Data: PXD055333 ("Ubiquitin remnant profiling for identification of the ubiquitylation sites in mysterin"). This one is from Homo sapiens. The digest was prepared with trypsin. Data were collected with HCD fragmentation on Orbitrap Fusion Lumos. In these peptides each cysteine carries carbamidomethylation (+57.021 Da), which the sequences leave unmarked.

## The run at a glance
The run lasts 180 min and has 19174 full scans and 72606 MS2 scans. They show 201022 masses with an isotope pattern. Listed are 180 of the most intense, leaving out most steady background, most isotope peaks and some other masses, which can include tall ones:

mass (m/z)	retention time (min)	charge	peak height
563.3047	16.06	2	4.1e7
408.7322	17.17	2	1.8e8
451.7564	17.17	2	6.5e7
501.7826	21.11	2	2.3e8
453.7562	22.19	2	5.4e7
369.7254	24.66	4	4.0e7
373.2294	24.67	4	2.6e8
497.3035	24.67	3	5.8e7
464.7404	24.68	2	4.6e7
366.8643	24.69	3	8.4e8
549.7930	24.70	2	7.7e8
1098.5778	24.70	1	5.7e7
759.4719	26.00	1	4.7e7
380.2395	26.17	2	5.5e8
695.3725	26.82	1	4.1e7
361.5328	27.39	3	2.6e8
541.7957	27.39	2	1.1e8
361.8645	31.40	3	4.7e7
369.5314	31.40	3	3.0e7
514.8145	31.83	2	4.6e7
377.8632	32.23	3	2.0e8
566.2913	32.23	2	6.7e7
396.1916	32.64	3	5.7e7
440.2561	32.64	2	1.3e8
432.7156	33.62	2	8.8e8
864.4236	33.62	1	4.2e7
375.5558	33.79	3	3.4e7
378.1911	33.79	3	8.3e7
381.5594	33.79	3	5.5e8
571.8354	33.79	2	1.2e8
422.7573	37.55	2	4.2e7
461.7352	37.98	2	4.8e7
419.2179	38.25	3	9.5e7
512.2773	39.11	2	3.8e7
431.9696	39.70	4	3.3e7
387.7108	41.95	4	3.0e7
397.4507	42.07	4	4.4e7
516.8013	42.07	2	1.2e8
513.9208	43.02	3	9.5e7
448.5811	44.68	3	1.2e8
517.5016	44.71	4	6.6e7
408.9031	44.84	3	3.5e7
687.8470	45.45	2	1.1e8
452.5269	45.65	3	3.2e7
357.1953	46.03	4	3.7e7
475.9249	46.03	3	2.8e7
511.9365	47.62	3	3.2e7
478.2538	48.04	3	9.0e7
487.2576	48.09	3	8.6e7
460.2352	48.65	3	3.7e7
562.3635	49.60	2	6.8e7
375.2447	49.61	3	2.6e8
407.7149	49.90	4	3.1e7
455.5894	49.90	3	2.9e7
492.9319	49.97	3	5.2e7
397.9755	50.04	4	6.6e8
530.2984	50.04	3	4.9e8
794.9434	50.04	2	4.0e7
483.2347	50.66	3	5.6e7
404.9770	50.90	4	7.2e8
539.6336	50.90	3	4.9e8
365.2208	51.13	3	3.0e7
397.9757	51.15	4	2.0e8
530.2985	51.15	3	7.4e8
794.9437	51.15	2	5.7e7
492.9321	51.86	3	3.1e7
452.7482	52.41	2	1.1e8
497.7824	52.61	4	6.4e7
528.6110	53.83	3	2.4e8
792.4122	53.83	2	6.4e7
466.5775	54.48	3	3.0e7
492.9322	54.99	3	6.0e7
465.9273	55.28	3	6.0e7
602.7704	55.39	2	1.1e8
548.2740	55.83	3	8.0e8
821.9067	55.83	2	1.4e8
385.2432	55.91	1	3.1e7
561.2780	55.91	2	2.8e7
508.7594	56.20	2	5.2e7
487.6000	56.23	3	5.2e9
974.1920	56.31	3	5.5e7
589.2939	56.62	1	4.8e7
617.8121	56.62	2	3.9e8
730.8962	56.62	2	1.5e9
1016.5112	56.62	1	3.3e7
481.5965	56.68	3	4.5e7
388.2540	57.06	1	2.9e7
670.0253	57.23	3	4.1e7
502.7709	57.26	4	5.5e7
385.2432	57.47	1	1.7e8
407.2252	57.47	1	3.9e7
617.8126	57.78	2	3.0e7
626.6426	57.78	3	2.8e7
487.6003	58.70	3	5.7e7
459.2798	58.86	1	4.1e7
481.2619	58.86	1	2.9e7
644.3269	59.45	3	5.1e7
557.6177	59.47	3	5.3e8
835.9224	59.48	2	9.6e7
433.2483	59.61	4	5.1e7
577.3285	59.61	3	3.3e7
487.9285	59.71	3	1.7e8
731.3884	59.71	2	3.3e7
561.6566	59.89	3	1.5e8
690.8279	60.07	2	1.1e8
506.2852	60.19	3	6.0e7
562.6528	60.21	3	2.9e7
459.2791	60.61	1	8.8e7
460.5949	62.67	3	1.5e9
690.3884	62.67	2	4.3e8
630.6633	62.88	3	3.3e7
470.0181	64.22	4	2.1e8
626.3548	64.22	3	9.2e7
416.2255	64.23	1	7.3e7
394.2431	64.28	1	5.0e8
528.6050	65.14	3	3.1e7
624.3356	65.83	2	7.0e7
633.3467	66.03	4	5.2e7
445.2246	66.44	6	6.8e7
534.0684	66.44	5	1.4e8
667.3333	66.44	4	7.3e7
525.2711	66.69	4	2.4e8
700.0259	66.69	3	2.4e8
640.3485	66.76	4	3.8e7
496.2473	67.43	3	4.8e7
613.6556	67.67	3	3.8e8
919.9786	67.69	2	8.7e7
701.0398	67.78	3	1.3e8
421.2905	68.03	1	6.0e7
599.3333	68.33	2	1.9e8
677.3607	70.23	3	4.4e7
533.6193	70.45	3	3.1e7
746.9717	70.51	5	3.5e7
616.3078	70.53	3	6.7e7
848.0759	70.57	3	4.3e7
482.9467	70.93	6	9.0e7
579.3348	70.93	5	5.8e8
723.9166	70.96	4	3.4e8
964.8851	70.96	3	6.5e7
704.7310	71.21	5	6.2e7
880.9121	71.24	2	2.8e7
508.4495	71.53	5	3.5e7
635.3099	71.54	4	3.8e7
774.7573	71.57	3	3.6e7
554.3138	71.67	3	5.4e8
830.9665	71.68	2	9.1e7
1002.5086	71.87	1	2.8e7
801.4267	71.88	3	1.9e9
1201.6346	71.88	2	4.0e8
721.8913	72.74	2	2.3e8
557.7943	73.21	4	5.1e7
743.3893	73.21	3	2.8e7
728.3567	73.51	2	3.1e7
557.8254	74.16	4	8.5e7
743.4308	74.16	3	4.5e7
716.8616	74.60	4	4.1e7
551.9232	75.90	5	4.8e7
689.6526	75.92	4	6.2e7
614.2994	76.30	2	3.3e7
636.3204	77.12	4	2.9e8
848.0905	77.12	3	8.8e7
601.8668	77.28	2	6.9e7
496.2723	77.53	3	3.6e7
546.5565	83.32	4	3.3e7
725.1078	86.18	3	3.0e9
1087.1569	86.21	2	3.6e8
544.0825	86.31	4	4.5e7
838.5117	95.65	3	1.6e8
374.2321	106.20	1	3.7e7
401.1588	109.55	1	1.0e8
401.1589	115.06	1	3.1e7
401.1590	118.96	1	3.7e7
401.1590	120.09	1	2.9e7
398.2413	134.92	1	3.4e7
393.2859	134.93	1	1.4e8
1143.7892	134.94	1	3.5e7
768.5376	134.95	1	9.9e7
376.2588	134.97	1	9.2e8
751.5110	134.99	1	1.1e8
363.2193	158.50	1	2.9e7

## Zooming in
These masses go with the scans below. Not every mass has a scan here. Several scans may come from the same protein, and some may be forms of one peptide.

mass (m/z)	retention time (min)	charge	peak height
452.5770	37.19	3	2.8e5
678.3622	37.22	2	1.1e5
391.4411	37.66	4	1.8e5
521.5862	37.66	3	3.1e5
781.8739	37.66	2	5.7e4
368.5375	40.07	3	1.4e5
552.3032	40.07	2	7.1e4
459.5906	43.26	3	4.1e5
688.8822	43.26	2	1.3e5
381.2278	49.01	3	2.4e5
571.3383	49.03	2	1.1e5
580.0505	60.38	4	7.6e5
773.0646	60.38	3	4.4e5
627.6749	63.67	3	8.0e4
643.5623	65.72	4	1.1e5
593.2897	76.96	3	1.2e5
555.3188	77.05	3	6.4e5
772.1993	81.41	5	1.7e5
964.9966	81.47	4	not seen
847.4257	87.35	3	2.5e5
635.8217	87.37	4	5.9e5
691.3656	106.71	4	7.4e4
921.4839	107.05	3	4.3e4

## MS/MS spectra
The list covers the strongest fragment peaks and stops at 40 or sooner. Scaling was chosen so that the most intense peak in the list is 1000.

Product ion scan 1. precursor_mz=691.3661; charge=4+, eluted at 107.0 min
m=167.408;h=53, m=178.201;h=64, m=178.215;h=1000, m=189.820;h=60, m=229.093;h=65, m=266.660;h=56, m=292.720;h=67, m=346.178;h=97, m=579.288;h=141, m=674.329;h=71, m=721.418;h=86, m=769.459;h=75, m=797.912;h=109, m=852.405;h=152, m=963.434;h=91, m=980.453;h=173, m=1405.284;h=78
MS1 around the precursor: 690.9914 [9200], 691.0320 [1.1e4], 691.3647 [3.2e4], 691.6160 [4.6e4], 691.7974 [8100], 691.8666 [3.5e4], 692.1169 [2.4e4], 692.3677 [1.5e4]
Peptide: NNPPTIVHDK(gg)VLNLIQSWADAFR
Estimated probability: 60%
Alternative assignments: none in contention
Interpreted peaks: [(579.288, "y5"), (852.405, "y7"), (980.453, "y8"), (229.093, "b2"), (963.434, "y8-NH3")]

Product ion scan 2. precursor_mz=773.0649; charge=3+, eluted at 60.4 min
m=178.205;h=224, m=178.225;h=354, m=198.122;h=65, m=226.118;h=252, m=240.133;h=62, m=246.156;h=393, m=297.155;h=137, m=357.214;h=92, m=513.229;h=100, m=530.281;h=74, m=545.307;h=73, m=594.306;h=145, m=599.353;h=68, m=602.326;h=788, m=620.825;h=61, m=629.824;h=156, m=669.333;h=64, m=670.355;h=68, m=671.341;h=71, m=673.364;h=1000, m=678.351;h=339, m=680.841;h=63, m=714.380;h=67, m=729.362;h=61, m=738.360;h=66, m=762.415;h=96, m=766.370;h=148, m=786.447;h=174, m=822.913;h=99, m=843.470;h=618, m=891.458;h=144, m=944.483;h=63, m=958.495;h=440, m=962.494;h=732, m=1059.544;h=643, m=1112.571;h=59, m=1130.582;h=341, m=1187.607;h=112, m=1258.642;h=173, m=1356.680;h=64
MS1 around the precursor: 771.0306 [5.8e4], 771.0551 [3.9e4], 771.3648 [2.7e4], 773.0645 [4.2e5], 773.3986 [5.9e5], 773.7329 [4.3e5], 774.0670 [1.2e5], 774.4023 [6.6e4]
Peptide: KEVK(gg)YEAPQATDGLAGALDAR
Estimated probability: 95%
Alternative assignments: none in contention
Interpreted peaks: [(246.156, "y2"), (545.307, "y5"), (602.326, "y6"), (673.364, "y7"), (786.447, "y8"), (843.470, "y9"), (958.495, "y10"), (1130.582, "y12"), (678.351, "y14++"), (357.214, "b3"), (599.353, "b4"), (762.415, "b5"), (891.458, "b6"), (962.494, "b7"), (1059.544, "b8"), (530.281, "b8++"), (1187.607, "b9"), (594.306, "b9++"), (1258.642, "b10"), (629.824, "b10++"), (766.370, "b13++"), (822.913, "b14++"), (1112.571, "y12-H2O"), (240.133, "b2-H2O"), (944.483, "b7-H2O"), (620.825, "b10-H2O++"), (671.341, "b11-H2O++"), (198.122, "PQ-CO internal"), (226.118, "PQ internal"), (297.155, "APQ internal"), (513.229, "PQATD internal")]

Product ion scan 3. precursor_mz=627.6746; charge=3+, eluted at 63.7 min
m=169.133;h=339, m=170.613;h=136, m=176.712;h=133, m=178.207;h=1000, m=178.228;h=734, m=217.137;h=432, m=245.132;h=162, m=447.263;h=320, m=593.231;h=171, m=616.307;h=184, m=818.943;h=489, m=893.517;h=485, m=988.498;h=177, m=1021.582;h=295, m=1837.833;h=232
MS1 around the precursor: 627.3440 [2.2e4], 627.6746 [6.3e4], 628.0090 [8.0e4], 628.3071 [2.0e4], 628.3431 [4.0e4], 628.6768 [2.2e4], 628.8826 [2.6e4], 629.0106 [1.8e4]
Peptide: LMMEK(gg)LGAPQTHLGLK
Estimated probability: 60%
Alternative assignments: none in contention
Interpreted peaks: [(893.517, "y8"), (447.263, "y8++"), (1021.582, "y10"), (818.943, "y14++"), (245.132, "b2"), (988.498, "b8"), (217.137, "a2"), (616.307, "MEK(gg)L internal")]

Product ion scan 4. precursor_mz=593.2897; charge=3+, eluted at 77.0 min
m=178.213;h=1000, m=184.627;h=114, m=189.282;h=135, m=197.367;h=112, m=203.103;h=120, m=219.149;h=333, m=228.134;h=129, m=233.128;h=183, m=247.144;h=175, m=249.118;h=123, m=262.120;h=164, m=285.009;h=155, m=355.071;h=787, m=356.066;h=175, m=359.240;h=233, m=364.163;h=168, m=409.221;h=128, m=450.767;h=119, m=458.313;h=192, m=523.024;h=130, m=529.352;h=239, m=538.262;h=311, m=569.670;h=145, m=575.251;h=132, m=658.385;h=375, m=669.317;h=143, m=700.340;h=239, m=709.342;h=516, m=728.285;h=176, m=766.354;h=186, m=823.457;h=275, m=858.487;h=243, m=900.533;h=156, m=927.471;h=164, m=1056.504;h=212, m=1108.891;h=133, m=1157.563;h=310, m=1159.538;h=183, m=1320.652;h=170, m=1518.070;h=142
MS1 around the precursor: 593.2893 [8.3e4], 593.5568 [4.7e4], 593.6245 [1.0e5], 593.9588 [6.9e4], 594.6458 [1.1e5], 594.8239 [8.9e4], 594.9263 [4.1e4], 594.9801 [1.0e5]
Peptide: VFNPYTEFK(gg)EFSR
Estimated probability: 99%
Alternative assignments: none in contention
Interpreted peaks: [(409.221, "y3"), (538.262, "y4"), (927.471, "y6"), (1056.504, "y7"), (1157.563, "y8"), (709.342, "y10++"), (766.354, "y11++"), (247.144, "b2"), (700.340, "y10-H2O++"), (219.149, "a2")]

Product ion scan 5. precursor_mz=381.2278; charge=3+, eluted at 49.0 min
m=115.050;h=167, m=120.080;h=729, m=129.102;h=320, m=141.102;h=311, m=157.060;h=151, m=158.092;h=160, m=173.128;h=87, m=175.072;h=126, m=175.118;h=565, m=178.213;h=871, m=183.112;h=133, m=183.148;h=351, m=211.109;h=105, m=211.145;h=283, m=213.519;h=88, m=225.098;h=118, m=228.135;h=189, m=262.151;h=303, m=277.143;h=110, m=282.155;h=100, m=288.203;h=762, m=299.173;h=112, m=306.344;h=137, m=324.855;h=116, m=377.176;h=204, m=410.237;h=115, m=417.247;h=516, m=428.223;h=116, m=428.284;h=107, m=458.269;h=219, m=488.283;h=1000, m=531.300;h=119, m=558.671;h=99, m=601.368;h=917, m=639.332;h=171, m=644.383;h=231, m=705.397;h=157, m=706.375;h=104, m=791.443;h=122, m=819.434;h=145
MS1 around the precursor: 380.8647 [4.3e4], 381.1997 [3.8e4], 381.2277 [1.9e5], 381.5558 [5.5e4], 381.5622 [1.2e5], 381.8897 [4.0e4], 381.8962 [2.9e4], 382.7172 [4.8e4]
Peptide: LNAK(gg)LAELR
Estimated probability: 99%
Alternative assignments: none in contention
Interpreted peaks: [(175.118, "y1"), (288.203, "y2"), (417.247, "y3"), (488.283, "y4"), (601.368, "y5"), (228.135, "b2"), (299.173, "b3"), (158.092, "y1-NH3"), (211.109, "b2-NH3"), (262.151, "b4-H2O++"), (428.223, "NAK(gg) internal")]

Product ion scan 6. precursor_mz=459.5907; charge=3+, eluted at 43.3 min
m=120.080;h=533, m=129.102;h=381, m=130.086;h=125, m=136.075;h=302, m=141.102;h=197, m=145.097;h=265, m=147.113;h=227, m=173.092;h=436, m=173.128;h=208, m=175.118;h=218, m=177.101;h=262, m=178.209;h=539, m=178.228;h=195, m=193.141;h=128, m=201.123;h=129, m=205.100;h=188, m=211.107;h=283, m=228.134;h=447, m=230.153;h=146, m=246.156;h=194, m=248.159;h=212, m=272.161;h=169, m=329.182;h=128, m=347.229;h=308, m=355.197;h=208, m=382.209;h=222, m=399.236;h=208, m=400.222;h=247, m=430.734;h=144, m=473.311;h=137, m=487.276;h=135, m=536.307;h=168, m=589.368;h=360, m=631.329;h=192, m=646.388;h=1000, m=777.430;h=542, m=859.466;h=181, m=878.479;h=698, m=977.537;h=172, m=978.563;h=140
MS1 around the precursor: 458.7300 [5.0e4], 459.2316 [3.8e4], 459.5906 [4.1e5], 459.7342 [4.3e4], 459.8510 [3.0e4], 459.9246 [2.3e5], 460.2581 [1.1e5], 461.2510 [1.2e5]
Peptide: VQTAVTMGK(gg)VTK
Estimated probability: 99%
Alternative assignments: none in contention
Interpreted peaks: [(147.113, "y1"), (248.159, "y2"), (347.229, "y3"), (589.368, "y4"), (646.388, "y5"), (777.430, "y6"), (878.479, "y7"), (977.537, "y8"), (228.134, "b2"), (329.182, "b3"), (400.222, "b4"), (129.102, "y1-H2O"), (130.086, "y1-NH3"), (230.153, "y2-H2O"), (430.734, "y7-H2O++"), (211.107, "b2-NH3"), (382.209, "b4-H2O"), (145.097, "TA-CO internal"), (173.092, "TA internal"), (173.128, "VT-CO internal"), (201.123, "VT internal"), (272.161, "TAV internal"), (399.236, "GK(gg)V internal")]

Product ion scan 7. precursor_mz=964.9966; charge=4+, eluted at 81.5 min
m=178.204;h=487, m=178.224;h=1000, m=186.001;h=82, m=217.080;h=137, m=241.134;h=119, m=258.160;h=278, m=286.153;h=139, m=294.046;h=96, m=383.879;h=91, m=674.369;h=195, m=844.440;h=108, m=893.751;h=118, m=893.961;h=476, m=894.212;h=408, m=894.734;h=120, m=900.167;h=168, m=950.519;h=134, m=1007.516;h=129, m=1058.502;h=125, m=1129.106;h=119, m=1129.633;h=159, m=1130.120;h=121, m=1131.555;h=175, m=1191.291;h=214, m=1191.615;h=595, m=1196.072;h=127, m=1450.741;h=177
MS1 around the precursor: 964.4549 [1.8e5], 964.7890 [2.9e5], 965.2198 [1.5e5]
Peptide: WVPEITHHCPK(gg)TPFLLVGTQIDLRDDPSTIEK
Estimated probability: 60%
Alternative assignments: none in contention
Interpreted peaks: [(674.369, "y6"), (844.440, "y15++"), (893.961, "y16++"), (950.519, "y17++"), (1129.106, "y20++"), (1191.291, "y30+++"), (286.153, "b2"), (258.160, "a2"), (1191.615, "y30+++ isotope")]

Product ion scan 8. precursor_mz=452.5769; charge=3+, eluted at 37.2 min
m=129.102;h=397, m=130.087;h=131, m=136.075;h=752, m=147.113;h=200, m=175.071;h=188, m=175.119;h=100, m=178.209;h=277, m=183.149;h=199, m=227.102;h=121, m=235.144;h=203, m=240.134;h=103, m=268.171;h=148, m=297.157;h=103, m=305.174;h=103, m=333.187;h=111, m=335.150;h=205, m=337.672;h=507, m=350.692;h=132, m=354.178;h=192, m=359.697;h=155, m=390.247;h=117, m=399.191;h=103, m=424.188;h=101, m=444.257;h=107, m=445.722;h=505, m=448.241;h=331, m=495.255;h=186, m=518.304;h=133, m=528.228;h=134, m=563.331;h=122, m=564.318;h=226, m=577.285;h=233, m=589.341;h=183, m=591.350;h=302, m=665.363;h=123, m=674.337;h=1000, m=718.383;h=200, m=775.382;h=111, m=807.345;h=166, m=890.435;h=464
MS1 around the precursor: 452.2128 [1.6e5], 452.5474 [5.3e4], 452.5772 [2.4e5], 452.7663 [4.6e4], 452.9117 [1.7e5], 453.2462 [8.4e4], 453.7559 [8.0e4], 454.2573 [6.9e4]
Peptide: QK(gg)PITPETAEK
Estimated probability: 99%
Alternative assignments: none in contention
Interpreted peaks: [(147.113, "y1"), (448.241, "y4"), (577.285, "y5"), (674.337, "y6"), (337.672, "y6++"), (775.382, "y7"), (129.102, "y1-H2O"), (130.087, "y1-NH3"), (354.178, "b2-NH3"), (563.331, "b4-H2O"), (564.318, "b4-NH3"), (665.363, "b5-NH3"), (333.187, "b5-NH3++"), (399.191, "PETA internal"), (528.228, "PETAE internal")]

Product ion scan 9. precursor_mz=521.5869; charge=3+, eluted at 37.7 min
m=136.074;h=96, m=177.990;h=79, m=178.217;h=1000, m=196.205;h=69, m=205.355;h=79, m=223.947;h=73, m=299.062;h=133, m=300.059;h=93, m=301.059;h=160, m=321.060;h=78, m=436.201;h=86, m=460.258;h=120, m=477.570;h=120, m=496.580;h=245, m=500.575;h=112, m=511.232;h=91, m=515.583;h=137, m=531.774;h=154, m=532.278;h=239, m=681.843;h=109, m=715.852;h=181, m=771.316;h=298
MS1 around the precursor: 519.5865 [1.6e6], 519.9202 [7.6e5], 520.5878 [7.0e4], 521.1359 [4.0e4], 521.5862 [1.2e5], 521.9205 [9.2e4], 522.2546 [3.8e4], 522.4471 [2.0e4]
Peptide: EAVK(gg)HIGYDDSSK
Estimated probability: 90%
Alternative assignments: none in contention
Interpreted peaks: [(436.201, "y4"), (771.316, "y7"), (511.232, "y9++"), (681.843, "y11++"), (515.583, "precursor-H2O+++"), (136.074, "imm Y")]

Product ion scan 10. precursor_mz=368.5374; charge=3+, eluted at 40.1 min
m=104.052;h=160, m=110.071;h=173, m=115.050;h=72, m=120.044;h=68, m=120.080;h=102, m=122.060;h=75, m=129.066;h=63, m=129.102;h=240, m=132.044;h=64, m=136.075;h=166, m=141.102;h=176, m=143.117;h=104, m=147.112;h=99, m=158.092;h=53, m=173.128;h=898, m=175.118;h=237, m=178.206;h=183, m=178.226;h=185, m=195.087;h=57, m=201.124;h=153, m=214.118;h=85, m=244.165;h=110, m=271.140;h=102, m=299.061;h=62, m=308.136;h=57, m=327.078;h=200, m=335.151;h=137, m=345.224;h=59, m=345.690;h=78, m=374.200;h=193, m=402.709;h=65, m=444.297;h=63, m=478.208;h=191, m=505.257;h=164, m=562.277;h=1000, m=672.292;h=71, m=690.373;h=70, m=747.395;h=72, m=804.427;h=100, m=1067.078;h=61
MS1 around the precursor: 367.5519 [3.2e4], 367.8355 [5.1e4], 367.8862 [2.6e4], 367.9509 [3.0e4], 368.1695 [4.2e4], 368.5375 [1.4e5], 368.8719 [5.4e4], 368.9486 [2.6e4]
Peptide: SLVK(gg)GGLCR
Estimated probability: 90%
Alternative assignments: none in contention
Interpreted peaks: [(175.118, "y1"), (335.151, "y2"), (505.257, "y4"), (562.277, "y5"), (804.427, "y6"), (402.709, "y6++"), (201.124, "b2"), (158.092, "y1-NH3"), (173.128, "a2"), (115.050, "GG internal")]

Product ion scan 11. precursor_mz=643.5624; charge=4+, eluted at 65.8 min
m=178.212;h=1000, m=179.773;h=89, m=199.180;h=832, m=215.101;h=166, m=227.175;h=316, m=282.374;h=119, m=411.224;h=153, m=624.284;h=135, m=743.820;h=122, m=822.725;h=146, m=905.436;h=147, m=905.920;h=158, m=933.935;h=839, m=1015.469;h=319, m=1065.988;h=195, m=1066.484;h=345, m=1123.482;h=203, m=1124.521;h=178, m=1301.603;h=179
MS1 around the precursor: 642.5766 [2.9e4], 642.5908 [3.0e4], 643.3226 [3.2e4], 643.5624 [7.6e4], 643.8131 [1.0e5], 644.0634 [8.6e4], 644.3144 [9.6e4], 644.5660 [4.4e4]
Peptide: IIVDTYGGWGAHGGGAFSGK(gg)DYTK
Estimated probability: 90%
Alternative assignments: none in contention
Interpreted peaks: [(411.224, "y3"), (1301.603, "y12"), (905.436, "y17++"), (933.935, "y18++"), (1015.469, "y19++"), (1065.988, "y20++"), (1123.482, "y21++"), (227.175, "b2"), (199.180, "a2"), (215.101, "VD internal"), (1066.484, "y20++ isotope")]

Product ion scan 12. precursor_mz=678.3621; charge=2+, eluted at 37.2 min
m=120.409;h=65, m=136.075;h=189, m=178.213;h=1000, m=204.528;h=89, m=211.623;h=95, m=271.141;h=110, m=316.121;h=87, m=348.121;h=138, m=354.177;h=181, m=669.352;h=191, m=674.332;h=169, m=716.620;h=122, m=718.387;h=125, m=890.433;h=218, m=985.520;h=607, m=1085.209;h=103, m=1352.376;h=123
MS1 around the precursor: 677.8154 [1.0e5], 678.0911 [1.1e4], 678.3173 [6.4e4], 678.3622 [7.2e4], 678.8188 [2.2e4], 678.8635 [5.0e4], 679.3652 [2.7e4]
Peptide: QK(gg)PITPETAEK
Estimated probability: 60%
Alternative assignments: none in contention
Interpreted peaks: [(674.332, "y6"), (985.520, "y9"), (354.177, "b2-NH3"), (669.352, "precursor-H2O++")]

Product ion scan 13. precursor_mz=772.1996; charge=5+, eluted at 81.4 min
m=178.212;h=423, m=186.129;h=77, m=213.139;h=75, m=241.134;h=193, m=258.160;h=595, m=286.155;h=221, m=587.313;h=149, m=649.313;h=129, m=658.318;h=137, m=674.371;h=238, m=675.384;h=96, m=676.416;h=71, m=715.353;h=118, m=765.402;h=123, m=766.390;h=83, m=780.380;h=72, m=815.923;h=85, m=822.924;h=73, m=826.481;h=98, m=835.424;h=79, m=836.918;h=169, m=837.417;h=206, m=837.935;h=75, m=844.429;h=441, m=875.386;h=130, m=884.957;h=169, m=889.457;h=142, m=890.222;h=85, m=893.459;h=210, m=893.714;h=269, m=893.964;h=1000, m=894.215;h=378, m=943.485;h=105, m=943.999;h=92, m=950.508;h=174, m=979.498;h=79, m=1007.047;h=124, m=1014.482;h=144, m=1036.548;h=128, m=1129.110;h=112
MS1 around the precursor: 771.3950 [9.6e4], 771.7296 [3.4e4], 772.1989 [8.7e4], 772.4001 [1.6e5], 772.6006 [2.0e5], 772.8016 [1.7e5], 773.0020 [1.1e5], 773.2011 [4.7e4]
Peptide: WVPEITHHCPK(gg)TPFLLVGTQIDLRDDPSTIEK
Estimated probability: 90%
Alternative assignments: none in contention
Interpreted peaks: [(674.371, "y6"), (587.313, "y10++"), (765.402, "y13++"), (815.923, "y14++"), (844.429, "y15++"), (893.964, "y16++"), (950.508, "y17++"), (1007.047, "y18++"), (1129.110, "y20++"), (286.155, "b2"), (979.498, "b15++"), (835.424, "y15-H2O++"), (884.957, "y16-H2O++"), (258.160, "a2"), (715.353, "PEITHH internal")]

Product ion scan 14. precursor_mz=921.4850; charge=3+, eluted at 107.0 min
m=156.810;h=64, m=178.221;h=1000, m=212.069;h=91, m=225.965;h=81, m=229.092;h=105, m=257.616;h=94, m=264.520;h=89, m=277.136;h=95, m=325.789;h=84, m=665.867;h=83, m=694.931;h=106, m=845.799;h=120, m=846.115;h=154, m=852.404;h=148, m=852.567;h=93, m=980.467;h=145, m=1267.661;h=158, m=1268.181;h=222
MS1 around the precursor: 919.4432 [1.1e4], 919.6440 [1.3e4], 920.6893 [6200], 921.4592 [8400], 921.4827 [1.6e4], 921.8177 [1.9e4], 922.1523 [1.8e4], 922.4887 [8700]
Peptide: NNPPTIVHDK(gg)VLNLIQSWADAFR
Estimated probability: 60%
Alternative assignments: none in contention
Interpreted peaks: [(852.404, "y7"), (980.467, "y8"), (1267.661, "y21++"), (229.092, "b2"), (212.069, "b2-NH3")]

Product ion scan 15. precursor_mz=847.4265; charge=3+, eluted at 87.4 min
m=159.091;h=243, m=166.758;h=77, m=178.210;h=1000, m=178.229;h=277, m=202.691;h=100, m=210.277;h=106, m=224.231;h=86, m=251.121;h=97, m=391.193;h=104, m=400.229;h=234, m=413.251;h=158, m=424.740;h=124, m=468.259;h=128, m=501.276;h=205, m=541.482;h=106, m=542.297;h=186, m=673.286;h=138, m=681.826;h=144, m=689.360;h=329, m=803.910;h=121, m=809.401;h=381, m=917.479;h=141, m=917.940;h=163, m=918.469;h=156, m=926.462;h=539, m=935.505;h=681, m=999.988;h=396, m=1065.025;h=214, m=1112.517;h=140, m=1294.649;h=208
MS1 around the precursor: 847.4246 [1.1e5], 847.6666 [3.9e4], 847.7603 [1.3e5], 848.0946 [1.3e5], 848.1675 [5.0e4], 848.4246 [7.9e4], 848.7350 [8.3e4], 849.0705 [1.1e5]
Peptide: K(gg)GLEFPMTDLDMLSPIHTPQR
Estimated probability: 90%
Alternative assignments: none in contention
Interpreted peaks: [(400.229, "y3"), (501.276, "y4"), (424.740, "y7++"), (935.505, "y8"), (468.259, "y8++"), (1294.649, "y11"), (926.462, "y16++"), (999.988, "y17++"), (413.251, "b3"), (542.297, "b4"), (689.360, "b5"), (917.479, "y8-H2O"), (918.469, "y8-NH3"), (803.910, "y14-NH3++"), (917.940, "y16-NH3++"), (673.286, "PMTDLD internal")]

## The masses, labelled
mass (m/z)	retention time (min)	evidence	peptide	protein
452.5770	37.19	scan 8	QK(gg)PITPETAEK	CDC42
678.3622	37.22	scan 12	QK(gg)PITPETAEK (uncertain)	CDC42, if the peptide is right
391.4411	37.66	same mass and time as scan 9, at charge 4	EAVK(gg)HIGYDDSSK	MAT2A
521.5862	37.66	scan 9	EAVK(gg)HIGYDDSSK	MAT2A
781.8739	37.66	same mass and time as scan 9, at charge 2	EAVK(gg)HIGYDDSSK	MAT2A
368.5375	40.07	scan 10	SLVK(gg)GGLCR	MAT2A
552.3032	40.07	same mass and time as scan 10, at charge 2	SLVK(gg)GGLCR	MAT2A
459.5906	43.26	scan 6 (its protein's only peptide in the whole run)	VQTAVTMGK(gg)VTK	CHMP1B (rests on one peptide)
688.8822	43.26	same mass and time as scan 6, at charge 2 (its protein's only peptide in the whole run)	VQTAVTMGK(gg)VTK	CHMP1B (rests on one peptide)
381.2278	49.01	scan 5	LNAK(gg)LAELR	MAT2A
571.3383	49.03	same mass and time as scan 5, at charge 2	LNAK(gg)LAELR	MAT2A
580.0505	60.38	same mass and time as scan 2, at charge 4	KEVK(gg)YEAPQATDGLAGALDAR	TOM1
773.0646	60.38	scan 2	KEVK(gg)YEAPQATDGLAGALDAR	TOM1
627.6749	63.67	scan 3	LMMEK(gg)LGAPQTHLGLK (uncertain)	EFHD2 (or a close relative), if the peptide is right
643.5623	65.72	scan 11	IIVDTYGGWGAHGGGAFSGK(gg)DYTK	MAT2A (or a close relative)
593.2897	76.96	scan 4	VFNPYTEFK(gg)EFSR	EFHD2
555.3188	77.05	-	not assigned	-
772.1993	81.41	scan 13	WVPEITHHCPK(gg)TPFLLVGTQIDLRDDPSTIEK	CDC42
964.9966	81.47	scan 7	WVPEITHHCPK(gg)TPFLLVGTQIDLRDDPSTIEK (uncertain)	CDC42, if the peptide is right
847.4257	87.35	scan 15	K(gg)GLEFPMTDLDMLSPIHTPQR	TOM1
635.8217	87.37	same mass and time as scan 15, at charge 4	K(gg)GLEFPMTDLDMLSPIHTPQR	TOM1
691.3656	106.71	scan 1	NNPPTIVHDK(gg)VLNLIQSWADAFR (uncertain)	TOM1, if the peptide is right
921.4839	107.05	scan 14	NNPPTIVHDK(gg)VLNLIQSWADAFR (uncertain)	TOM1, if the peptide is right

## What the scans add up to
- Scans 2 and 15: 2 peptides of Target of Myb1 membrane trafficking protein (TOM1, O60784). These scans cover residues 147-167 and 382-402 of its 492 residues. Scans 1 and 14 may belong here too.
- Scans 5, 9, 10 and 11: 4 peptides of S-adenosylmethionine synthase isoform type-2 (MAT2A, P31153). These scans cover residues 85-97, 160-168, 266-289 and 304-312 of its 395 residues. 1 of the peptides could also come from a close relative.
- Scans 8 and 13: 2 peptides of Cell division control protein 42 homolog (CDC42, P60953). These scans cover residues 97-128 and 134-144 of its 191 residues. Scans 7 and 12 may belong here too.